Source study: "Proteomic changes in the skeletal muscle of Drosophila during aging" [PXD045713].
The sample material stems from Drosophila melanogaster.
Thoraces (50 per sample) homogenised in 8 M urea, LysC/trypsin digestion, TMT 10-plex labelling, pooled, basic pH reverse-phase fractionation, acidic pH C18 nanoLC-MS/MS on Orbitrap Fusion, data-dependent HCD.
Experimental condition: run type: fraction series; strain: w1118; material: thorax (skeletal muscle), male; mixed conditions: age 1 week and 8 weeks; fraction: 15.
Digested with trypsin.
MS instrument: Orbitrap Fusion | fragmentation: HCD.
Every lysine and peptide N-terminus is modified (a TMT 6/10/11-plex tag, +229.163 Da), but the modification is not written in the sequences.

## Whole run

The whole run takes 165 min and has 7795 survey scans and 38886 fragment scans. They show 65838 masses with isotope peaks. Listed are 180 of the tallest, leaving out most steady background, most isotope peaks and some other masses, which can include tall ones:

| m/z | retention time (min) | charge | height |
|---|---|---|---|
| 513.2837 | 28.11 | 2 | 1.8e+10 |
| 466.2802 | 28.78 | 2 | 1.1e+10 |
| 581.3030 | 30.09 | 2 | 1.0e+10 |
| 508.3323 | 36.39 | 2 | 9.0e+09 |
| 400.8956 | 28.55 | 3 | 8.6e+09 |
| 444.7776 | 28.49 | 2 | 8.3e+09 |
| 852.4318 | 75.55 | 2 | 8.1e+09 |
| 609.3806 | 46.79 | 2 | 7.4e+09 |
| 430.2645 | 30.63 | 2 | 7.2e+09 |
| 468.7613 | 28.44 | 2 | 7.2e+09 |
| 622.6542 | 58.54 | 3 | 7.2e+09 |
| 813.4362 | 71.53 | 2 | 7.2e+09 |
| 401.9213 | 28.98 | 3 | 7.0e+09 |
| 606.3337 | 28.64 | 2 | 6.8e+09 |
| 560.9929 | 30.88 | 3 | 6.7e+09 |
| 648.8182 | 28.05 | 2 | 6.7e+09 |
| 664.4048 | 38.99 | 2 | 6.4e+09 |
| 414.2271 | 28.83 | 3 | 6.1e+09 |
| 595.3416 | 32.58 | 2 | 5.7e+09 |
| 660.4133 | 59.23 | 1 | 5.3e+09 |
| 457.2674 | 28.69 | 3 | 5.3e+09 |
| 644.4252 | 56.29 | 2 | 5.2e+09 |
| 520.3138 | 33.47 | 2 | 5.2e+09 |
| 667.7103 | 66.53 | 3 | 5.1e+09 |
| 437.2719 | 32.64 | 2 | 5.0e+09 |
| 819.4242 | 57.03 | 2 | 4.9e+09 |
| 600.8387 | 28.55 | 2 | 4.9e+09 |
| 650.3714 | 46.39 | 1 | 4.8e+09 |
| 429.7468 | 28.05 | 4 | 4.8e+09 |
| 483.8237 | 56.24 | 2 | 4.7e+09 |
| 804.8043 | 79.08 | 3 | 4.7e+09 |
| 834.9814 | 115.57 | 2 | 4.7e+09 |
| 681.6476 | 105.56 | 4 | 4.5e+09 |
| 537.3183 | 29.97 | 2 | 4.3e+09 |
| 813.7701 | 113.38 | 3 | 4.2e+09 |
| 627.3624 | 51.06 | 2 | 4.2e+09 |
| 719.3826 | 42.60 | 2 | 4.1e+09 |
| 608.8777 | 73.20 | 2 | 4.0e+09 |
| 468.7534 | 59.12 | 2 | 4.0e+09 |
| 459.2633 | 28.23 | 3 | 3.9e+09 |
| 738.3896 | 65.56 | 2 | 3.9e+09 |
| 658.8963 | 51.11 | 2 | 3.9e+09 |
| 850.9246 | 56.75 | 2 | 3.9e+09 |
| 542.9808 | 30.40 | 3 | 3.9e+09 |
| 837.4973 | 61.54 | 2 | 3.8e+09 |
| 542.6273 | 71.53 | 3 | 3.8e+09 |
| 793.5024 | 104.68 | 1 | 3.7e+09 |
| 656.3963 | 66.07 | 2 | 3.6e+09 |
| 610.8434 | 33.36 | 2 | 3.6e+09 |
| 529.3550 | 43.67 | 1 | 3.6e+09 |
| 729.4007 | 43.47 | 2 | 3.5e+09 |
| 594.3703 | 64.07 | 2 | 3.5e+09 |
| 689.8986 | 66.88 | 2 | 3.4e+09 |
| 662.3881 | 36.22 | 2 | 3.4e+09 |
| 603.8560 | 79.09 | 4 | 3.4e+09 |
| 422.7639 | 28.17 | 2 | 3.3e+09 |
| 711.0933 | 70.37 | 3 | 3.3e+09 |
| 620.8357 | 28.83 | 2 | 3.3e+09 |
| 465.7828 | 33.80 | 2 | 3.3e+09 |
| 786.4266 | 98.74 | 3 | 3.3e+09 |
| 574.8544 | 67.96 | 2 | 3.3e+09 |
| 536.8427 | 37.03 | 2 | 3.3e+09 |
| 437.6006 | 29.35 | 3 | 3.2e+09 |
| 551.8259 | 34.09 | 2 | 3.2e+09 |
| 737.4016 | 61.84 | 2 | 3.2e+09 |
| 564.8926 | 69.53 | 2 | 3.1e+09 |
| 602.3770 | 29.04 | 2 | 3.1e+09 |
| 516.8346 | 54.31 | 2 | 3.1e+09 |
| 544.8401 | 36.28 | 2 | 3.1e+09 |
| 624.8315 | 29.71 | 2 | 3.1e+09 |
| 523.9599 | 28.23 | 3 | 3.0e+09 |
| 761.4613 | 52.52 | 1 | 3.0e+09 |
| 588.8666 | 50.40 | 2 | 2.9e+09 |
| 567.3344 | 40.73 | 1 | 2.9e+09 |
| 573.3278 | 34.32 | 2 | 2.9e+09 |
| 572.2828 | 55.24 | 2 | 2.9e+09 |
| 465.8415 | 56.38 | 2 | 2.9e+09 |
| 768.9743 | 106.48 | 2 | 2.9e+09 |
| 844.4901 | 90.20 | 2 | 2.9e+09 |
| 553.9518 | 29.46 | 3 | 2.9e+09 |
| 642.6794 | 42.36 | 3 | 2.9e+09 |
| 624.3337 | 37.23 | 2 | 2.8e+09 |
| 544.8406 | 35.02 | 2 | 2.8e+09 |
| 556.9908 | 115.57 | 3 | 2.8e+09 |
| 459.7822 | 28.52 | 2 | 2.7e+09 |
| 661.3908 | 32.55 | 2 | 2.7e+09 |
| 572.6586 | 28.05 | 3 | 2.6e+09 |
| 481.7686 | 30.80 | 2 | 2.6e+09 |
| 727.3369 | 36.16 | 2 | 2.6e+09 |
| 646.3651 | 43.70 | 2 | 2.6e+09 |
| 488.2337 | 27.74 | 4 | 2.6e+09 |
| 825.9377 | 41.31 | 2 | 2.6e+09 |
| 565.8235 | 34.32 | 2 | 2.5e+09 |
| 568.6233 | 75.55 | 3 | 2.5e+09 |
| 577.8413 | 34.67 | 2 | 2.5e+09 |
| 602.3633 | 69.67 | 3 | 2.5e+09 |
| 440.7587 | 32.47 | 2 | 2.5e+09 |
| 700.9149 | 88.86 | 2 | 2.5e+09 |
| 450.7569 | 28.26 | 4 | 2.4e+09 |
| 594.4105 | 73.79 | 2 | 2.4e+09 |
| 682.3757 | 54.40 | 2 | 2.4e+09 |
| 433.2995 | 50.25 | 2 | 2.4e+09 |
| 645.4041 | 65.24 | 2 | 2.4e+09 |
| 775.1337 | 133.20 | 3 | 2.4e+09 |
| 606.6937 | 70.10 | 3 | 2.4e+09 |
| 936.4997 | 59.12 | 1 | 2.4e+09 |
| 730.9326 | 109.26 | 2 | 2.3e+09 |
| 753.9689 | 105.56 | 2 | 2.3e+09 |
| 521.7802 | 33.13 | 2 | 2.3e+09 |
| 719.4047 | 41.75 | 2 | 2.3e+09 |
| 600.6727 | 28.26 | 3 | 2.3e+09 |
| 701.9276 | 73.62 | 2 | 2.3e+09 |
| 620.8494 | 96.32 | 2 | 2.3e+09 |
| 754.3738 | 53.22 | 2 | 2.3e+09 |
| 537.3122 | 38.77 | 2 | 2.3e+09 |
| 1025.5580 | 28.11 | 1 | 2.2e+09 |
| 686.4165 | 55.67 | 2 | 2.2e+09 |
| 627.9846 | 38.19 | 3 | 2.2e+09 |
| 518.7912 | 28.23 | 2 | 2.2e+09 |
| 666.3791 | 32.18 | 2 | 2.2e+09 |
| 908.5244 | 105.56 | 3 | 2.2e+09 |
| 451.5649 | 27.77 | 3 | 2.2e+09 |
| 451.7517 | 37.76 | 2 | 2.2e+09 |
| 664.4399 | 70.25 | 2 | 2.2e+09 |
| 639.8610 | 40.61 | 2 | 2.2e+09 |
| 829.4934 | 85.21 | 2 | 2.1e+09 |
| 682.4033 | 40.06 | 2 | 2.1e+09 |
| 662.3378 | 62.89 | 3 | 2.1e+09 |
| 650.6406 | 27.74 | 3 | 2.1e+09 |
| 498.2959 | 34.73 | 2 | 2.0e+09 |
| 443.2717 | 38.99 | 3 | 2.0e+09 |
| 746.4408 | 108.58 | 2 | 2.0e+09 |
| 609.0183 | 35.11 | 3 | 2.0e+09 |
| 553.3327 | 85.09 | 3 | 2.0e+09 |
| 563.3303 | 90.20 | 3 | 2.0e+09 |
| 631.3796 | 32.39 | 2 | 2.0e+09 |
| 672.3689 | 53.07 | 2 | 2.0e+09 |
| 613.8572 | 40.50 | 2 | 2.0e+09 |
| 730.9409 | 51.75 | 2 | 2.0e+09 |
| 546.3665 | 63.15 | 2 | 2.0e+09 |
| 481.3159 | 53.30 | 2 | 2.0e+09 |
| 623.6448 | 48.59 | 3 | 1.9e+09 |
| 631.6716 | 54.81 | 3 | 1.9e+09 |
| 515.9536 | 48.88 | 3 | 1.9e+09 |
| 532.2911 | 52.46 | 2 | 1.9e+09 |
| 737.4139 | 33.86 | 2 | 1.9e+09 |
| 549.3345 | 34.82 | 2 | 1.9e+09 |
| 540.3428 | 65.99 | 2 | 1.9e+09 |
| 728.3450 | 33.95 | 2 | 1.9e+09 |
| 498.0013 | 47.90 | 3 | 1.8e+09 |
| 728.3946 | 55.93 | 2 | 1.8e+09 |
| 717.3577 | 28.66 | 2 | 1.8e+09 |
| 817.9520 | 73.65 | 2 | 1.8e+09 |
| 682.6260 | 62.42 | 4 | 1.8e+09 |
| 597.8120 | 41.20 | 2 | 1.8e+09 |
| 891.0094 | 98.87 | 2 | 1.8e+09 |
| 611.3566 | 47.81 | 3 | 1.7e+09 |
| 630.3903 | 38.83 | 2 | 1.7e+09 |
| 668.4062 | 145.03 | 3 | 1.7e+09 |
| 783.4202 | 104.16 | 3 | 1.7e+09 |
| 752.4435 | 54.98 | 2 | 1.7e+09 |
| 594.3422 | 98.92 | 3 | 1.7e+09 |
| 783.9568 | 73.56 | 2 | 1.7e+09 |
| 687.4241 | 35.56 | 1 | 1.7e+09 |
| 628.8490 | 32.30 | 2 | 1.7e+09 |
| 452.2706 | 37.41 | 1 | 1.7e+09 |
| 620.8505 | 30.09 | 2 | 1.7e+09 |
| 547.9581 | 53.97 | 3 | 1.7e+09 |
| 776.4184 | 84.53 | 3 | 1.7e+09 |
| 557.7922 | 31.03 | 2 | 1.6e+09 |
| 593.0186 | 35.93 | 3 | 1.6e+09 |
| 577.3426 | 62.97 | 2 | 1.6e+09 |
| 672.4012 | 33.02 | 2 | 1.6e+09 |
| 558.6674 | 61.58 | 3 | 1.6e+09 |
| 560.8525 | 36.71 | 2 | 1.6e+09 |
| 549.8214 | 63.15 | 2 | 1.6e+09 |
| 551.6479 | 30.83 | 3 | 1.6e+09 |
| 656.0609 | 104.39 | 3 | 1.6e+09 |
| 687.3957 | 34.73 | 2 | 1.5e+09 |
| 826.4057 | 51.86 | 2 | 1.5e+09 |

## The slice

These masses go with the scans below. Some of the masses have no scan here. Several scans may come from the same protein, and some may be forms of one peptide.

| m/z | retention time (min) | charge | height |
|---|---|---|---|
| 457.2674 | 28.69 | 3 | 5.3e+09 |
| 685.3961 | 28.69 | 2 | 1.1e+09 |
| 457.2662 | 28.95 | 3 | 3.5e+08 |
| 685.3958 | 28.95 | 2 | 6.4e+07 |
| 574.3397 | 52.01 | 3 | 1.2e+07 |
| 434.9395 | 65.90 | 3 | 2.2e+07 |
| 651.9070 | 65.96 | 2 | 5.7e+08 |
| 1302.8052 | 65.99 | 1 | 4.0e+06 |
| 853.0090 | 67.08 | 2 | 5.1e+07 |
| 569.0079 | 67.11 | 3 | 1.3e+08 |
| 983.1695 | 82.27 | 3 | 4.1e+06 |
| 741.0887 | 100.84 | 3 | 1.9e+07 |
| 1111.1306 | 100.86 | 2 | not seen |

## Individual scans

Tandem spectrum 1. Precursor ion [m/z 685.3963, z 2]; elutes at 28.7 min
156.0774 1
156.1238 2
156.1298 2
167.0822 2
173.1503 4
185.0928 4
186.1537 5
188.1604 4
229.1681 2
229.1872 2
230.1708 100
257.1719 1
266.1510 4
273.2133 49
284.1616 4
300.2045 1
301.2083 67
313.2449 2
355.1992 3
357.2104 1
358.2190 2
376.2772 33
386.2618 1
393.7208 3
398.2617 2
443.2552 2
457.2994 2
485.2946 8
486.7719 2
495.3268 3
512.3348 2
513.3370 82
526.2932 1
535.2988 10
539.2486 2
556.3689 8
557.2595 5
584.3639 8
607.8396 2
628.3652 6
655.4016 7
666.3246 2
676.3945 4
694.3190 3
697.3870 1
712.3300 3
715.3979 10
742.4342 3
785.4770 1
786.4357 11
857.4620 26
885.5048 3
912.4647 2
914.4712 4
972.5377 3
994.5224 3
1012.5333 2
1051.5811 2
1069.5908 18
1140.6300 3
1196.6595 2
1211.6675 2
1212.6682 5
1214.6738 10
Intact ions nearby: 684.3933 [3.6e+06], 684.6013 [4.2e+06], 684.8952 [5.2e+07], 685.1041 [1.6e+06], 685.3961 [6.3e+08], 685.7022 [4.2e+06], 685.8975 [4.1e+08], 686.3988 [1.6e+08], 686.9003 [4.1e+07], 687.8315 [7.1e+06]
Peaks accounted for: 376.2772 [y1+] | 513.3370 [y2+] | 628.3652 [y3+] | 715.3979 [y4+] | 786.4357 [y5+] | 393.7208 [y5++] | 885.5048 [y6+] | 443.2552 [y6++] | 972.5377 [y7+] | 486.7719 [y7++] | 1069.5908 [y8+] | 535.2988 [y8++] | 301.2083 [b1+] | 398.2617 [b2+] | 485.2946 [b3+] | 584.3639 [b4+] | 655.4016 [b5+] | 742.4342 [b6+] | 857.4620 [b7+] | 994.5224 [b8+] | 495.3268 [y2-H2O+] | 697.3870 [y4-H2O+] | 1051.5811 [y8-H2O+] | 526.2932 [y8-H2O++] | 273.2133 [a1+] | 457.2994 [a3+] | 556.3689 [a4+] | 676.3945 [parent-H2O++] | 167.0822 [int. PS-H2O] | 185.0928 [int. PS] | 266.1510 [int. PSV-H2O] | 284.1616 [int. PSV] | 355.1992 [int. PSVA] | 557.2595 [int. PSVASD] | 230.1708 [cleaved tag]
Assignment: APSVASDHK 99%
From: Flightin (fln, P35554)

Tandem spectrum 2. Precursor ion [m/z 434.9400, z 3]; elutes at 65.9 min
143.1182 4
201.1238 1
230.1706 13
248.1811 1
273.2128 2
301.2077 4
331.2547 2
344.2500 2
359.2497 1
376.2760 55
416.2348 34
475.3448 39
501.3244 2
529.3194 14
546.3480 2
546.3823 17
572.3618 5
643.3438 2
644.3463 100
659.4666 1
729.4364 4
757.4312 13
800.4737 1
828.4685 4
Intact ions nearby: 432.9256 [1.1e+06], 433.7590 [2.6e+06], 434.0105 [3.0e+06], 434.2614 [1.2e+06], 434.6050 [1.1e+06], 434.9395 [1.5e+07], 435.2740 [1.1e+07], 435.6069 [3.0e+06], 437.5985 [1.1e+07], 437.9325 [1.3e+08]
Peaks accounted for: 376.2760 [y1+] | 475.3448 [y2+] | 546.3823 [y3+] | 659.4666 [y4+] | 301.2077 [b1+] | 416.2348 [b2+] | 529.3194 [b3+] | 644.3463 [b4+] | 757.4312 [b5+] | 828.4685 [b6+] | 359.2497 [y1-NH3+] | 273.2128 [a1+] | 501.3244 [a3+] | 729.4364 [a5+] | 800.4737 [a6+] | 230.1706 [cleaved tag]
Assignment: ADIDLAVK 99%
From: Uncharacterized protein, isoform B (CT19744, A0A0B4K6I6)

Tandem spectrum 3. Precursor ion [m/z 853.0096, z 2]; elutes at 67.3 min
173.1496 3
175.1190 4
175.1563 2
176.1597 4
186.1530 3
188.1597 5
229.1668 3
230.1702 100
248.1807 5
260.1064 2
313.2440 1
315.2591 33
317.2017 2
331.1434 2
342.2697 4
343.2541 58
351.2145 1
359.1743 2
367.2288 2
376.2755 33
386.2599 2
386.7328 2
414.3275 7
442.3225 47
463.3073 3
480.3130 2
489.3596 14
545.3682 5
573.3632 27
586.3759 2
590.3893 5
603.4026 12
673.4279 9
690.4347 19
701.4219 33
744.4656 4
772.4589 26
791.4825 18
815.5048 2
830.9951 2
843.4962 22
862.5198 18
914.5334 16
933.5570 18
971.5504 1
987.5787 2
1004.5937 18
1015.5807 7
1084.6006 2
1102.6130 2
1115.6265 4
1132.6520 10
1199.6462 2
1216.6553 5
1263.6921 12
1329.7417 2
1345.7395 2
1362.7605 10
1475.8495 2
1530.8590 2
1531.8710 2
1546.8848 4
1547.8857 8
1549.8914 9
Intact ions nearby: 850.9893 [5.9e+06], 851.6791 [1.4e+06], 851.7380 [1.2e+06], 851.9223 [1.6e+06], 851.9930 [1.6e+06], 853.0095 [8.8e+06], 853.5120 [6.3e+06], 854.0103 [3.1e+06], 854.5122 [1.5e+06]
Peaks accounted for: 376.2755 [y1+] | 489.3596 [y2+] | 603.4026 [y3+] | 690.4347 [y4+] | 791.4825 [y5+] | 862.5198 [y6+] | 933.5570 [y7+] | 1004.5937 [y8+] | 1132.6520 [y9+] | 1263.6921 [y10+] | 1362.7605 [y11+] | 343.2541 [b1+] | 442.3225 [b2+] | 573.3632 [b3+] | 701.4219 [b4+] | 772.4589 [b5+] | 843.4962 [b6+] | 914.5334 [b7+] | 1015.5807 [b8+] | 1102.6130 [b9+] | 1216.6553 [b10+] | 1329.7417 [b11+] | 586.3759 [y3-NH3+] | 1115.6265 [y9-NH3+] | 1345.7395 [y11-NH3+] | 1084.6006 [b9-H2O+] | 315.2591 [a1+] | 414.3275 [a2+] | 545.3682 [a3+] | 673.4279 [a4+] | 744.4656 [a5+] | 815.5048 [a6+] | 260.1064 [int. MQ] | 331.1434 [int. MQA] | 359.1743 [int. VMQ] | 230.1702 [cleaved tag]
Assignment: IVMQAAATSNLK 99%
From: Uncharacterized protein, isoform B (CT19744, A0A0B4K6I6)

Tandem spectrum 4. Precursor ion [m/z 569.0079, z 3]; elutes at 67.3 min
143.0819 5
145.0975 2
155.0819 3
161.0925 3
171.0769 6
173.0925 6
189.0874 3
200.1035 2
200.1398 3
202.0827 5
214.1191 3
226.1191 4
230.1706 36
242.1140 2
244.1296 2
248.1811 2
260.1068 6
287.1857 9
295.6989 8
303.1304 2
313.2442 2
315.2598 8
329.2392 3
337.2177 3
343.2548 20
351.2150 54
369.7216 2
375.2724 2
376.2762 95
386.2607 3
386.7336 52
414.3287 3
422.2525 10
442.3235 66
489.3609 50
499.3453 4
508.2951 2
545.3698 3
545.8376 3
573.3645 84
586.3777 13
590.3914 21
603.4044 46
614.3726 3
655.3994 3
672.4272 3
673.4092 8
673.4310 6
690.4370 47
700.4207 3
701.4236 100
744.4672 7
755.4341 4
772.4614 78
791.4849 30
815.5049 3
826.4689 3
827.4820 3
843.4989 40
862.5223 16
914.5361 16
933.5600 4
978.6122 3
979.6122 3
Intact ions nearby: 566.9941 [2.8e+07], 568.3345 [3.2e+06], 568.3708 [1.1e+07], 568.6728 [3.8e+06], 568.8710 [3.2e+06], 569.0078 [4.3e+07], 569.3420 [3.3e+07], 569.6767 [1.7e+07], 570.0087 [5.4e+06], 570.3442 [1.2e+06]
Same neutral mass as scan 3, in a different charge state and at about the same time. Shared peaks include scan 3's b7+, y1+, y2+, y3+, y4+, y5+, y6+ and y7+.
Peaks accounted for: 376.2762 [y1+] | 489.3609 [y2+] | 603.4044 [y3+] | 690.4370 [y4+] | 791.4849 [y5+] | 862.5223 [y6+] | 933.5600 [y7+] | 343.2548 [b1+] | 442.3235 [b2+] | 573.3645 [b3+] | 701.4236 [b4+] | 772.4614 [b5+] | 843.4989 [b6+] | 914.5361 [b7+] | 586.3777 [y3-NH3+] | 672.4272 [y4-H2O+] | 673.4092 [y4-NH3+] | 755.4341 [b5-NH3+] | 826.4689 [b6-NH3+] | 315.2598 [a1+] | 414.3287 [a2+] | 545.3698 [a3+] | 673.4310 [a4+] | 744.4672 [a5+] | 815.5049 [a6+] | 143.0819 [int. AA] | 145.0975 [int. AT-CO] | 155.0819 [int. AT-H2O] | 161.0925 [int. TS-CO] | 171.0769 [int. TS-H2O] | 173.0925 [int. AT] | 189.0874 [int. TS] | 200.1035 [int. QA] | 202.0827 [int. SN] | 214.1191 [int. AAA] | 226.1191 [int. AAT-H2O] | 244.1296 [int. AAT] | 260.1068 [int. MQ] | 303.1304 [int. TSN] | 230.1706 [cleaved tag]
Assignment: IVMQAAATSNLK 99%
From: Uncharacterized protein, isoform B (CT19744, A0A0B4K6I6)

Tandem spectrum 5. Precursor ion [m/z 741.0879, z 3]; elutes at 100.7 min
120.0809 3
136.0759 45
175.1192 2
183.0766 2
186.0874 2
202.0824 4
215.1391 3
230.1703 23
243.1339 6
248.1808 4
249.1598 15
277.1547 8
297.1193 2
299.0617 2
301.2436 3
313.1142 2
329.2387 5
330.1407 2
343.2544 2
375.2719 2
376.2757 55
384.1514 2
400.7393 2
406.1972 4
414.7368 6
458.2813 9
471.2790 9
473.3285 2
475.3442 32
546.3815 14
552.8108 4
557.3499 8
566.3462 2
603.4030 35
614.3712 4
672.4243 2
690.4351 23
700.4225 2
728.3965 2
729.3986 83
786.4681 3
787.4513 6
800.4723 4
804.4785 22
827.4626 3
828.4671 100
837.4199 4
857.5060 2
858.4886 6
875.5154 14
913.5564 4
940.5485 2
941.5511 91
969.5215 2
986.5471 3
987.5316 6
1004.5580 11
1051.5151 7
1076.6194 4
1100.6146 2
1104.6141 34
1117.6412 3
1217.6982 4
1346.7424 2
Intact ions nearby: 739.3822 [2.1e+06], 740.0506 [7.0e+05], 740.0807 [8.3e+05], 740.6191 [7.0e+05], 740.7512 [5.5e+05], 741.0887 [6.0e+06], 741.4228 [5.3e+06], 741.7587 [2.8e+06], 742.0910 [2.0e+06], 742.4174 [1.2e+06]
Peaks accounted for: 376.2757 [y1+] | 475.3442 [y2+] | 546.3815 [y3+] | 603.4030 [y4+] | 690.4351 [y5+] | 804.4785 [y6+] | 875.5154 [y7+] | 1004.5580 [y8+] | 1117.6412 [y9+] | 329.2387 [b1+] | 458.2813 [b2+] | 557.3499 [b3+] | 614.3712 [b4+] | 729.3986 [b5+] | 828.4671 [b6+] | 941.5511 [b7+] | 1104.6141 [b8+] | 1217.6982 [b9+] | 1346.7424 [b10+] | 672.4243 [y5-H2O+] | 786.4681 [y6-H2O+] | 787.4513 [y6-NH3+] | 857.5060 [y7-H2O+] | 858.4886 [y7-NH3+] | 986.5471 [y8-H2O+] | 987.5316 [y8-NH3+] | 1100.6146 [y9-NH3+] | 301.2436 [a1+] | 800.4723 [a6+] | 913.5564 [a7+] | 1076.6194 [a8+] | 186.0874 [int. AN] | 202.0824 [int. NS] | 215.1391 [int. IE-CO] | 243.1339 [int. IE] | 249.1598 [int. IY-CO] | 277.1547 [int. IY] | 330.1407 [int. ANSG] | 406.1972 [int. YIE] | 136.0759 [Y immonium] | 230.1703 [cleaved tag]
Assignment: VEVGDVIYIEANSGAVK 99%
From: RuvB-like helicase 1 (pont, Q9VH07)

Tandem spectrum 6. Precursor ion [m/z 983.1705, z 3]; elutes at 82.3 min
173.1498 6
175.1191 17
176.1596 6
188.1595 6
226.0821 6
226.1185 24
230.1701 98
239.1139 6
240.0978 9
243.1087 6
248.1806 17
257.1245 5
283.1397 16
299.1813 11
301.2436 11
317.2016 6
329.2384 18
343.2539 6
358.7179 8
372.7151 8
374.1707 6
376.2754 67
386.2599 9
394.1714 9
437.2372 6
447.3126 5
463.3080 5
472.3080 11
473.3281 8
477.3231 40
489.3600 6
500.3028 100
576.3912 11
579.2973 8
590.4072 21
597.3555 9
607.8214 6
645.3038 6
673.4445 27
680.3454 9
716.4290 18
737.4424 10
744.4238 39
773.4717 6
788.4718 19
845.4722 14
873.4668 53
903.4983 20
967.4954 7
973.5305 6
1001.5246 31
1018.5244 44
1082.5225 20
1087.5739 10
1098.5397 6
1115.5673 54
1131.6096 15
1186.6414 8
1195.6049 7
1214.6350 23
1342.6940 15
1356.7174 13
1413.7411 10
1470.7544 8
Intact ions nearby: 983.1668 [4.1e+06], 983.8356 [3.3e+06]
Peaks accounted for: 376.2754 [y1+] | 477.3231 [y2+] | 590.4072 [y3+] | 737.4424 [y4+] | 967.4954 [y6+] | 1082.5225 [y7+] | 1195.6049 [y8+] | 329.2384 [b1+] | 386.2599 [b2+] | 500.3028 [b3+] | 597.3555 [b4+] | 744.4238 [b5+] | 873.4668 [b6+] | 1001.5246 [b7+] | 1115.5673 [b8+] | 1214.6350 [b9+] | 1342.6940 [b10+] | 1470.7544 [b11+] | 673.4445 [y4-CH4SO+] | 788.4718 [y5-CH4SO+] | 903.4983 [y6-CH4SO+] | 1018.5244 [y7-CH4SO+] | 1131.6096 [y8-CH4SO+] | 1356.7174 [y10-CH4SO+] | 1413.7411 [y11-CH4SO+] | 1098.5397 [b8-NH3+] | 301.2436 [a1+] | 472.3080 [a3+] | 716.4290 [a5+] | 845.4722 [a6+] | 973.5305 [a7+] | 1087.5739 [a8+] | 1186.6414 [a9+] | 226.1185 [int. PQ] | 243.1087 [int. QN] | 257.1245 [int. QQ] | 283.1397 [int. QGP] | 374.1707 [int. PFE] | 230.1701 [cleaved tag]
Assignment: VGNPFEQNVQQGPQIDDDM(ox)LTK 99%
From: Uncharacterized protein, isoform B (CT19744, A0A0B4K6I6)

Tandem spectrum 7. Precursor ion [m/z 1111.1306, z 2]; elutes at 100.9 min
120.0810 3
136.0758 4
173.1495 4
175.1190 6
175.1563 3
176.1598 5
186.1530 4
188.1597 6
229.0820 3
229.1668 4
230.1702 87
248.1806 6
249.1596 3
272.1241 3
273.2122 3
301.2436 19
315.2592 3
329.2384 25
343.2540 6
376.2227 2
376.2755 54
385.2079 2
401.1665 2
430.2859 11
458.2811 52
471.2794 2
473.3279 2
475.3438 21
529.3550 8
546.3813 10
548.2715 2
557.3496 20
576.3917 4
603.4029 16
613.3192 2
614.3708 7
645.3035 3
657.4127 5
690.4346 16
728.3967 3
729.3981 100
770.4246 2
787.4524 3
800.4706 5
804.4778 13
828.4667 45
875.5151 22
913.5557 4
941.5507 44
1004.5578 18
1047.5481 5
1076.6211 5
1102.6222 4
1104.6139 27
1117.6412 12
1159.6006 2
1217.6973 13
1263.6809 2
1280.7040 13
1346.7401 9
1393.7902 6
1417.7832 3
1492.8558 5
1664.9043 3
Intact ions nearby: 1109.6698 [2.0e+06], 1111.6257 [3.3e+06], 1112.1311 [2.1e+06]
The same neutral mass as scan 5, in a different charge state and at about the same time. Recurring here: that scan's y2+, y3+, y4+, y5+, y6+, y7+, y8+ and y9+.
Peaks accounted for: 376.2755 [y1+] | 475.3438 [y2+] | 546.3813 [y3+] | 603.4029 [y4+] | 690.4346 [y5+] | 804.4778 [y6+] | 875.5151 [y7+] | 1004.5578 [y8+] | 1117.6412 [y9+] | 1280.7040 [y10+] | 1393.7902 [y11+] | 1492.8558 [y12+] | 1664.9043 [y14+] | 329.2384 [b1+] | 458.2811 [b2+] | 557.3496 [b3+] | 614.3708 [b4+] | 729.3981 [b5+] | 828.4667 [b6+] | 941.5507 [b7+] | 1104.6139 [b8+] | 1217.6973 [b9+] | 1346.7401 [b10+] | 1417.7832 [b11+] | 787.4524 [y6-NH3+] | 1263.6809 [y10-NH3+] | 301.2436 [a1+] | 430.2859 [a2+] | 529.3550 [a3+] | 800.4706 [a6+] | 913.5557 [a7+] | 1076.6211 [a8+] | 1102.6222 [parent-NH3++] | 272.1241 [int. VGD] | 376.2227 [int. VIY] | 385.2079 [int. GDVI] | 401.1665 [int. EVGD] | 136.0758 [Y immonium] | 230.1702 [cleaved tag]
Assignment: VEVGDVIYIEANSGAVK 99%
From: RuvB-like helicase 1 (pont, Q9VH07)

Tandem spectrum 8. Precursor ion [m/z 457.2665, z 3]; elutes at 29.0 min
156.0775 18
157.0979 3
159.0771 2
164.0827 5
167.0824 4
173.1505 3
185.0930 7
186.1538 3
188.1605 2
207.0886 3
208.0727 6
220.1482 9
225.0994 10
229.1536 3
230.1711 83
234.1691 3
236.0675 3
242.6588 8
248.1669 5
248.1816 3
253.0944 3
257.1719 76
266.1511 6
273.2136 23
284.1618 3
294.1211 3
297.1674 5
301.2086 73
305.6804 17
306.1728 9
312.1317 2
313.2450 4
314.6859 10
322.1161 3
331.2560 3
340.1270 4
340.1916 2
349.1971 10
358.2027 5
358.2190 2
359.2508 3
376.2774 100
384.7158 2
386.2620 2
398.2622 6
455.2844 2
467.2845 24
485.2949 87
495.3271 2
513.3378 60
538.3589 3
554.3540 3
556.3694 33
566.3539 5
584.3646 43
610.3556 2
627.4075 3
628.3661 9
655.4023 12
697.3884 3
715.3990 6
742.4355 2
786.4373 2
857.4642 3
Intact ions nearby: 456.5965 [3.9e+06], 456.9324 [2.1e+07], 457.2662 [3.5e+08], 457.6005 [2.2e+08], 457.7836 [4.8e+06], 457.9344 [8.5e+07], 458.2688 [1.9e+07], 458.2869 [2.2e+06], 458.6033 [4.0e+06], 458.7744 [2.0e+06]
The same neutral mass as scan 1, at another charge and at about the same time. Shared peaks include that scan's b5+, b6+, b7+, y1+, y2+, y3+, y4+ and y5+.
Peaks accounted for: 376.2774 [y1+] | 513.3378 [y2+] | 257.1719 [y2++] | 628.3661 [y3+] | 314.6859 [y3++] | 715.3990 [y4+] | 358.2027 [y4++] | 786.4373 [y5+] | 301.2086 [b1+] | 398.2622 [b2+] | 485.2949 [b3+] | 584.3646 [b4+] | 655.4023 [b5+] | 742.4355 [b6+] | 857.4642 [b7+] | 359.2508 [y1-NH3+] | 495.3271 [y2-H2O+] | 610.3556 [y3-H2O+] | 305.6804 [y3-H2O++] | 306.1728 [y3-NH3++] | 697.3884 [y4-H2O+] | 349.1971 [y4-H2O++] | 384.7158 [y5-H2O++] | 467.2845 [b3-H2O+] | 566.3539 [b4-H2O+] | 273.2136 [a1+] | 556.3694 [a4+] | 627.4075 [a5+] | 157.0979 [int. PS-CO] | 159.0771 [int. AS] | 167.0824 [int. PS-H2O] | 185.0930 [int. PS] | 225.0994 [int. DH-CO] | 253.0944 [int. DH] | 266.1511 [int. PSV-H2O] | 284.1618 [int. PSV] | 322.1161 [int. SDH-H2O] | 340.1270 [int. SDH] | 230.1711 [cleaved tag]
Assignment: APSVASDHK 99%
From: Flightin (fln, P35554)

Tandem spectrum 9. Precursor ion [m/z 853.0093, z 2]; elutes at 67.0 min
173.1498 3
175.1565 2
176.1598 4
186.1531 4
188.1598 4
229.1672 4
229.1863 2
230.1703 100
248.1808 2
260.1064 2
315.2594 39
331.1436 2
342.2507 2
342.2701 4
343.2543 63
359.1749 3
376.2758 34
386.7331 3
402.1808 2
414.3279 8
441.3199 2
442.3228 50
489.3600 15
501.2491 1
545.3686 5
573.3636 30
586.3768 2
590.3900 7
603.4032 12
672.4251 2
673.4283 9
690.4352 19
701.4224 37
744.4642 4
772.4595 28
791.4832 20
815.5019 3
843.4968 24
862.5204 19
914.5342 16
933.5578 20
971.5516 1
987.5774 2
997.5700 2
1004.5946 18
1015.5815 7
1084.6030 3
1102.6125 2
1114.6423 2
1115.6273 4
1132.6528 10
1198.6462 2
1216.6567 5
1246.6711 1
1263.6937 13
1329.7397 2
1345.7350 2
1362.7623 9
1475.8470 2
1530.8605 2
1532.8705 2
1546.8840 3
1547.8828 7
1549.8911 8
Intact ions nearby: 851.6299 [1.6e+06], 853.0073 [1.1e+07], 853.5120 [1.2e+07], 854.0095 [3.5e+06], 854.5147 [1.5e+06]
Same precursor as scan 3 and at about the same time. Recurring here: scan 3's y4+, y5+, y6+, y7+, y8+, y9+, y10+ and y11+.
Peaks accounted for: 376.2758 [y1+] | 489.3600 [y2+] | 603.4032 [y3+] | 690.4352 [y4+] | 791.4832 [y5+] | 862.5204 [y6+] | 933.5578 [y7+] | 1004.5946 [y8+] | 1132.6528 [y9+] | 1263.6937 [y10+] | 1362.7623 [y11+] | 343.2543 [b1+] | 442.3228 [b2+] | 573.3636 [b3+] | 701.4224 [b4+] | 772.4595 [b5+] | 843.4968 [b6+] | 914.5342 [b7+] | 1015.5815 [b8+] | 1102.6125 [b9+] | 1216.6567 [b10+] | 1329.7397 [b11+] | 586.3768 [y3-NH3+] | 672.4251 [y4-H2O+] | 1114.6423 [y9-H2O+] | 1115.6273 [y9-NH3+] | 1246.6711 [y10-NH3+] | 1345.7350 [y11-NH3+] | 997.5700 [b8-H2O+] | 1084.6030 [b9-H2O+] | 1198.6462 [b10-H2O+] | 315.2594 [a1+] | 414.3279 [a2+] | 545.3686 [a3+] | 673.4283 [a4+] | 744.4642 [a5+] | 815.5019 [a6+] | 260.1064 [int. MQ] | 331.1436 [int. MQA] | 359.1749 [int. VMQ] | 402.1808 [int. MQAA] | 230.1703 [cleaved tag]
Assignment: IVMQAAATSNLK 99%
From: Uncharacterized protein, isoform B (CT19744, A0A0B4K6I6)

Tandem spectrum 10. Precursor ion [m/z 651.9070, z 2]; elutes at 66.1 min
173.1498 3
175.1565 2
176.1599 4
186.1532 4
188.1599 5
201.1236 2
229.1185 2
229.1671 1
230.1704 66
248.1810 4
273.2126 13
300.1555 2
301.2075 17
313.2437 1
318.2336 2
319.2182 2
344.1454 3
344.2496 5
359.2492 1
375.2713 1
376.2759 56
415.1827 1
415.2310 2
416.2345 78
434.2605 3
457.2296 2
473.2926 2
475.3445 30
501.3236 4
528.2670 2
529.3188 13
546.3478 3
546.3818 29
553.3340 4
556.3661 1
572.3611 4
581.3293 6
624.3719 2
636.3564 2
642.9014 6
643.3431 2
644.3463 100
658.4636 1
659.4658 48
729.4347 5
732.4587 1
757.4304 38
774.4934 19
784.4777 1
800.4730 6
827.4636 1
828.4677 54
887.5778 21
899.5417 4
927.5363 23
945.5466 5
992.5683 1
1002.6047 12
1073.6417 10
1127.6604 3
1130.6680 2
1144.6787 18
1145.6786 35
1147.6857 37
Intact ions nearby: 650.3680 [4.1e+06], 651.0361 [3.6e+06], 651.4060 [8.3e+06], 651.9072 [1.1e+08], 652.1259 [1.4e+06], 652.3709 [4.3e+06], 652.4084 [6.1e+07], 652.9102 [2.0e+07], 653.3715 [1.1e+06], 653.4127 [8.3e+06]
The same neutral mass as scan 2, in a different charge state and at about the same time. Shared peaks include scan 2's b3+, b4+, b5+, b6+, y1+, y2+, y3+ and y4+.
Peaks accounted for: 376.2759 [y1+] | 475.3445 [y2+] | 546.3818 [y3+] | 659.4658 [y4+] | 774.4934 [y5+] | 887.5778 [y6+] | 1002.6047 [y7+] | 301.2075 [b1+] | 416.2345 [b2+] | 529.3188 [b3+] | 644.3463 [b4+] | 757.4304 [b5+] | 828.4677 [b6+] | 927.5363 [b7+] | 359.2492 [y1-NH3+] | 273.2126 [a1+] | 501.3236 [a3+] | 729.4347 [a5+] | 800.4730 [a6+] | 899.5417 [a7+] | 642.9014 [parent-H2O++] | 201.1236 [int. DI-CO] | 229.1185 [int. DI] | 300.1555 [int. DLA] | 344.1454 [int. DID] | 457.2296 [int. DIDL] | 230.1704 [cleaved tag]
Assignment: ADIDLAVK 99%
From: Uncharacterized protein, isoform B (CT19744, A0A0B4K6I6)

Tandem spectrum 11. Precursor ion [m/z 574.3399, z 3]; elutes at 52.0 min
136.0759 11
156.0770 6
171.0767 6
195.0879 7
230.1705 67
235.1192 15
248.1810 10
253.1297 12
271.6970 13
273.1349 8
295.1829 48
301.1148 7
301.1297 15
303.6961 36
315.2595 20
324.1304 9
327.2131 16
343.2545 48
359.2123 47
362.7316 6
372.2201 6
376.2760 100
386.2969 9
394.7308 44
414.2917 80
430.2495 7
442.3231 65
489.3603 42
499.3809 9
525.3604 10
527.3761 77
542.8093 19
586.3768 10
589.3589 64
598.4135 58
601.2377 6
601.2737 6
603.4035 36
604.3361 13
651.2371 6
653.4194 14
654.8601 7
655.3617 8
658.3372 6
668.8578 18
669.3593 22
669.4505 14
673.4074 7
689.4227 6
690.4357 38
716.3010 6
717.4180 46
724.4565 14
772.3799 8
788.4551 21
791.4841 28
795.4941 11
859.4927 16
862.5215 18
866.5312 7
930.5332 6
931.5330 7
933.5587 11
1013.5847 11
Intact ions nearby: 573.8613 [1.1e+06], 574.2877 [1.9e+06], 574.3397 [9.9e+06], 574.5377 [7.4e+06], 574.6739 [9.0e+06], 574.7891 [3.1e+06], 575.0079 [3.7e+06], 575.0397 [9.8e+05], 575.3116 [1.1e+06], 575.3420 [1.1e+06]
Compared with scan 3, the neutral mass is about 15.99 Da heavier. The peaks in common include that scan's b2+, y1+, y2+, y3+, y4+, y5+, y6+ and y7+. Moved by the same mass: scan 3's b3+ to 589.3589, b4+ to 717.4180, b5+ to 788.4551, b6+ to 859.4927, b7+ to 930.5332.
Peaks accounted for: 376.2760 [y1+] | 489.3603 [y2+] | 603.4035 [y3+] | 690.4357 [y4+] | 791.4841 [y5+] | 862.5215 [y6+] | 933.5587 [y7+] | 343.2545 [b1+] | 442.3231 [b2+] | 589.3589 [b3+] | 717.4180 [b4+] | 788.4551 [b5+] | 859.4927 [b6+] | 930.5332 [b7+] | 586.3768 [y3-NH3+] | 673.4074 [y4-NH3+] | 525.3604 [b3-CH4SO+] | 653.4194 [b4-CH4SO+] | 724.4565 [b5-CH4SO+] | 795.4941 [b6-CH4SO+] | 866.5312 [b7-CH4SO+] | 315.2595 [a1+] | 689.4227 [a4+] | 230.1705 [cleaved tag] | 931.5330 [b7+ isotope]
Assignment: IVM(ox)QAAATSNLK 99%
From: Uncharacterized protein, isoform B (CT19744, A0A0B4K6I6)

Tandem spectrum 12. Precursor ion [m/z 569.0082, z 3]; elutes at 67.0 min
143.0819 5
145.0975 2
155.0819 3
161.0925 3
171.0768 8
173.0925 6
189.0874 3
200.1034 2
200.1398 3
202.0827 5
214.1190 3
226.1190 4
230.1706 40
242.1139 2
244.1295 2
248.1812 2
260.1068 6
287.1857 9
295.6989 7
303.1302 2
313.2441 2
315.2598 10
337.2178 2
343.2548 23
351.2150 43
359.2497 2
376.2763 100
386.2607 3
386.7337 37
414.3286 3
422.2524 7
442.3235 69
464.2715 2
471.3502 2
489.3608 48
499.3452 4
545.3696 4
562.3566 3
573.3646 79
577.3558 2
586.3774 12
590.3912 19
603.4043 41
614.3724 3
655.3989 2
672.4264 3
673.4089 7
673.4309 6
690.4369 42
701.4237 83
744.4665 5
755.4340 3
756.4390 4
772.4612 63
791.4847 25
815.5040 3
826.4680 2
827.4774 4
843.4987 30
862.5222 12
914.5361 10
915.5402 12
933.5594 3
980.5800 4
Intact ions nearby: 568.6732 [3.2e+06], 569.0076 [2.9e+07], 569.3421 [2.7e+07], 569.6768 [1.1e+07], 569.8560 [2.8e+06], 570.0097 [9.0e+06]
The same precursor as scan 4 and at about the same time. Recurring here: scan 4's b7+, y1+, y2+, y3+, y4+, y5+, y6+ and y7+.
Peaks accounted for: 376.2763 [y1+] | 489.3608 [y2+] | 603.4043 [y3+] | 690.4369 [y4+] | 791.4847 [y5+] | 862.5222 [y6+] | 933.5594 [y7+] | 343.2548 [b1+] | 442.3235 [b2+] | 573.3646 [b3+] | 701.4237 [b4+] | 772.4612 [b5+] | 843.4987 [b6+] | 914.5361 [b7+] | 359.2497 [y1-NH3+] | 471.3502 [y2-H2O+] | 586.3774 [y3-NH3+] | 672.4264 [y4-H2O+] | 673.4089 [y4-NH3+] | 915.5402 [y7-H2O+] | 755.4340 [b5-NH3+] | 826.4680 [b6-NH3+] | 315.2598 [a1+] | 414.3286 [a2+] | 545.3696 [a3+] | 673.4309 [a4+] | 744.4665 [a5+] | 815.5040 [a6+] | 143.0819 [int. AA] | 145.0975 [int. AT-CO] | 155.0819 [int. AT-H2O] | 161.0925 [int. TS-CO] | 171.0768 [int. TS-H2O] | 173.0925 [int. AT] | 189.0874 [int. TS] | 200.1034 [int. QA] | 202.0827 [int. SN] | 214.1190 [int. AAA] | 226.1190 [int. AAT-H2O] | 244.1295 [int. AAT] | 260.1068 [int. MQ] | 303.1302 [int. TSN] | 230.1706 [cleaved tag]
Assignment: IVMQAAATSNLK 99%
From: Uncharacterized protein, isoform B (CT19744, A0A0B4K6I6)

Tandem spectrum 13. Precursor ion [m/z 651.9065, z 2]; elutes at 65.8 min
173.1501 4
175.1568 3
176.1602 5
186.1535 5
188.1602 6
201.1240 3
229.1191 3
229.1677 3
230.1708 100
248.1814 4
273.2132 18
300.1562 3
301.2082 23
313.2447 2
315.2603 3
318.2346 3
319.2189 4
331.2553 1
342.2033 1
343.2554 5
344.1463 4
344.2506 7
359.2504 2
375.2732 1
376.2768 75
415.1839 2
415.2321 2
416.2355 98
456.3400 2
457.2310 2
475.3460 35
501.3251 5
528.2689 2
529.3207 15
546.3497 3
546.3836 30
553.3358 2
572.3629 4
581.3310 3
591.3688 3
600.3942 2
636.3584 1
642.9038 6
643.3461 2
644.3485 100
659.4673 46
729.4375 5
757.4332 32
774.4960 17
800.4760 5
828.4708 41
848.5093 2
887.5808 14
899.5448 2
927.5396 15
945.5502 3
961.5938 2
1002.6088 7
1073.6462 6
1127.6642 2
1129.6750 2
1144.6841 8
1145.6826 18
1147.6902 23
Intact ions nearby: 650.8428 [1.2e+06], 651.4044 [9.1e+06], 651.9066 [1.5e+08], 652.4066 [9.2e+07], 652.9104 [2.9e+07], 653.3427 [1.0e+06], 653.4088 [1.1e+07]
Same neutral mass as scan 2, in a different charge state and at about the same time. Recurring here: scan 2's b3+, b4+, b5+, b6+, y1+, y2+, y3+ and y4+.
Peaks accounted for: 376.2768 [y1+] | 475.3460 [y2+] | 546.3836 [y3+] | 659.4673 [y4+] | 774.4960 [y5+] | 887.5808 [y6+] | 1002.6088 [y7+] | 301.2082 [b1+] | 416.2355 [b2+] | 529.3207 [b3+] | 644.3485 [b4+] | 757.4332 [b5+] | 828.4708 [b6+] | 927.5396 [b7+] | 359.2504 [y1-NH3+] | 273.2132 [a1+] | 501.3251 [a3+] | 729.4375 [a5+] | 800.4760 [a6+] | 899.5448 [a7+] | 642.9038 [parent-H2O++] | 201.1240 [int. DI-CO] | 229.1191 [int. DI] | 300.1562 [int. DLA] | 342.2033 [int. IDL] | 344.1463 [int. DID] | 457.2310 [int. DIDL] | 230.1708 [cleaved tag]
Assignment: ADIDLAVK 99%
From: Uncharacterized protein, isoform B (CT19744, A0A0B4K6I6)

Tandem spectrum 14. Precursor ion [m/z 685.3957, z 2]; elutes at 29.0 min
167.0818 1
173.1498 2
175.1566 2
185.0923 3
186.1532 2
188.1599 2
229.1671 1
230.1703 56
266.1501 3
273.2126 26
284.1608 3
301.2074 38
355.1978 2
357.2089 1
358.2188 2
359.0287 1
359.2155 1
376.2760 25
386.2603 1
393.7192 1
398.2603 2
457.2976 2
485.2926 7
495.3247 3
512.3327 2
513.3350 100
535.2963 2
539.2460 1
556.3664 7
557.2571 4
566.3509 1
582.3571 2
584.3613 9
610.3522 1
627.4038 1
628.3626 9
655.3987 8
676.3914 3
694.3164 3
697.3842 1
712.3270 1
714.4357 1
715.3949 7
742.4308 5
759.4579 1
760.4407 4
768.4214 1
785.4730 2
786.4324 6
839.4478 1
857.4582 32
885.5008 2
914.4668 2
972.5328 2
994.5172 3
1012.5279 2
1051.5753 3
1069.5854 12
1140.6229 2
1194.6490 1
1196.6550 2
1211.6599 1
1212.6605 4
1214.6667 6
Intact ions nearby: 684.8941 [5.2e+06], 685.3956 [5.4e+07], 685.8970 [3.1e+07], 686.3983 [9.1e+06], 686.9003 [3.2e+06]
Same neutral mass as scan 8, at another charge and at about the same time. The peaks in common include scan 8's b5+, b6+, b7+, y1+, y2+, y3+, y4+ and y5+.
Peaks accounted for: 376.2760 [y1+] | 513.3350 [y2+] | 628.3626 [y3+] | 715.3949 [y4+] | 786.4324 [y5+] | 393.7192 [y5++] | 885.5008 [y6+] | 972.5328 [y7+] | 1069.5854 [y8+] | 535.2963 [y8++] | 301.2074 [b1+] | 398.2603 [b2+] | 485.2926 [b3+] | 584.3613 [b4+] | 655.3987 [b5+] | 742.4308 [b6+] | 857.4582 [b7+] | 994.5172 [b8+] | 495.3247 [y2-H2O+] | 610.3522 [y3-H2O+] | 697.3842 [y4-H2O+] | 768.4214 [y5-H2O+] | 1051.5753 [y8-H2O+] | 566.3509 [b4-H2O+] | 839.4478 [b7-H2O+] | 273.2126 [a1+] | 457.2976 [a3+] | 556.3664 [a4+] | 627.4038 [a5+] | 714.4357 [a6+] | 676.3914 [parent-H2O++] | 167.0818 [int. PS-H2O] | 185.0923 [int. PS] | 266.1501 [int. PSV-H2O] | 284.1608 [int. PSV] | 355.1978 [int. PSVA] | 557.2571 [int. PSVASD] | 230.1703 [cleaved tag]
Assignment: APSVASDHK 99%
From: Flightin (fln, P35554)

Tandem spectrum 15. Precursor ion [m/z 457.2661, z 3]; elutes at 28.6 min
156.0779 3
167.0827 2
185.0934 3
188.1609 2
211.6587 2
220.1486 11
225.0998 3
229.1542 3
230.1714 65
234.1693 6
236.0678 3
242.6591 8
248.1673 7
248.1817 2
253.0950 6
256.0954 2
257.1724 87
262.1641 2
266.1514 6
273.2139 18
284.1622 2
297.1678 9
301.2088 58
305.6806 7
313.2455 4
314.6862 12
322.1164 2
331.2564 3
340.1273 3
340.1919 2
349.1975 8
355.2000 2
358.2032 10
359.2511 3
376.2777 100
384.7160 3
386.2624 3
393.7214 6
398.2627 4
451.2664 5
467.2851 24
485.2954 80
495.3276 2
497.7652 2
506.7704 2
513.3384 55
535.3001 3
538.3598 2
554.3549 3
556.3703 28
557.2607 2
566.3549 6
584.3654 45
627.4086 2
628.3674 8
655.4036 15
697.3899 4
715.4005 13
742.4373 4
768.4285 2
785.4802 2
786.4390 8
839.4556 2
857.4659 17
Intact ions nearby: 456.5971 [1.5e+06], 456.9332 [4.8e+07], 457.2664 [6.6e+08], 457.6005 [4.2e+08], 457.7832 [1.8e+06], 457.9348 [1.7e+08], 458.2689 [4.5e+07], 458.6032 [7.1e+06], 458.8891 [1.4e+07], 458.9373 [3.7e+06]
The same neutral mass as scan 14, in a different charge state and at about the same time. Recurring here: scan 14's b7+, y1+, y2+, y3+, y4+, y5+, y5++ and y8++.
Peaks accounted for: 376.2777 [y1+] | 513.3384 [y2+] | 257.1724 [y2++] | 628.3674 [y3+] | 314.6862 [y3++] | 715.4005 [y4+] | 358.2032 [y4++] | 786.4390 [y5+] | 393.7214 [y5++] | 535.3001 [y8++] | 301.2088 [b1+] | 398.2627 [b2+] | 485.2954 [b3+] | 584.3654 [b4+] | 655.4036 [b5+] | 742.4373 [b6+] | 857.4659 [b7+] | 497.7652 [b8++] | 359.2511 [y1-NH3+] | 495.3276 [y2-H2O+] | 305.6806 [y3-H2O++] | 697.3899 [y4-H2O+] | 349.1975 [y4-H2O++] | 768.4285 [y5-H2O+] | 384.7160 [y5-H2O++] | 467.2851 [b3-H2O+] | 566.3549 [b4-H2O+] | 839.4556 [b7-H2O+] | 273.2139 [a1+] | 556.3703 [a4+] | 627.4086 [a5+] | 451.2664 [parent-H2O+++] | 167.0827 [int. PS-H2O] | 185.0934 [int. PS] | 225.0998 [int. DH-CO] | 253.0950 [int. DH] | 266.1514 [int. PSV-H2O] | 284.1622 [int. PSV] | 322.1164 [int. SDH-H2O] | 340.1273 [int. SDH] | 355.2000 [int. PSVA] | 557.2607 [int. PSVASD] | 230.1714 [cleaved tag]
Assignment: APSVASDHK 99%
From: Flightin (fln, P35554)

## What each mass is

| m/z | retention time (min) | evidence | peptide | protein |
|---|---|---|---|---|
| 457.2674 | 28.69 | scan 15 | APSVASDHK | fln |
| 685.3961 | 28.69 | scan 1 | APSVASDHK | fln |
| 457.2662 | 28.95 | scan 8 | APSVASDHK | fln |
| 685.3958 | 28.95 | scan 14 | APSVASDHK | fln |
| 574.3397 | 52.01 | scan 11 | IVM(ox)QAAATSNLK | Uncharacterized protein, isoform B (A0A0B4K6I6) |
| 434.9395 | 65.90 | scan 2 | ADIDLAVK | Uncharacterized protein, isoform B (A0A0B4K6I6) |
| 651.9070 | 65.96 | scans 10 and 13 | ADIDLAVK | Uncharacterized protein, isoform B (A0A0B4K6I6) |
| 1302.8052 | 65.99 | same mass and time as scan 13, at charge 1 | ADIDLAVK | Uncharacterized protein, isoform B (A0A0B4K6I6) |
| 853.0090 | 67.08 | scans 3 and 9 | IVMQAAATSNLK | Uncharacterized protein, isoform B (A0A0B4K6I6) |
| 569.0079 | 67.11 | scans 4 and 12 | IVMQAAATSNLK | Uncharacterized protein, isoform B (A0A0B4K6I6) |
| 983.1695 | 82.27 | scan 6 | VGNPFEQNVQQGPQIDDDM(ox)LTK | Uncharacterized protein, isoform B (A0A0B4K6I6) |
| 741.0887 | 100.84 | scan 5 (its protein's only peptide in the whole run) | VEVGDVIYIEANSGAVK | pont (rests on one peptide) |
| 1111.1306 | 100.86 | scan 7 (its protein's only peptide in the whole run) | VEVGDVIYIEANSGAVK | pont (rests on one peptide) |

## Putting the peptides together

- Scans 2, 3, 4, 6, 9, 10, 11, 12 and 13: 3 peptides of Uncharacterized protein, isoform B (CT19744, A0A0B4K6I6). These scans cover residues 71-78, 264-275 and 343-364 of its 508 residues.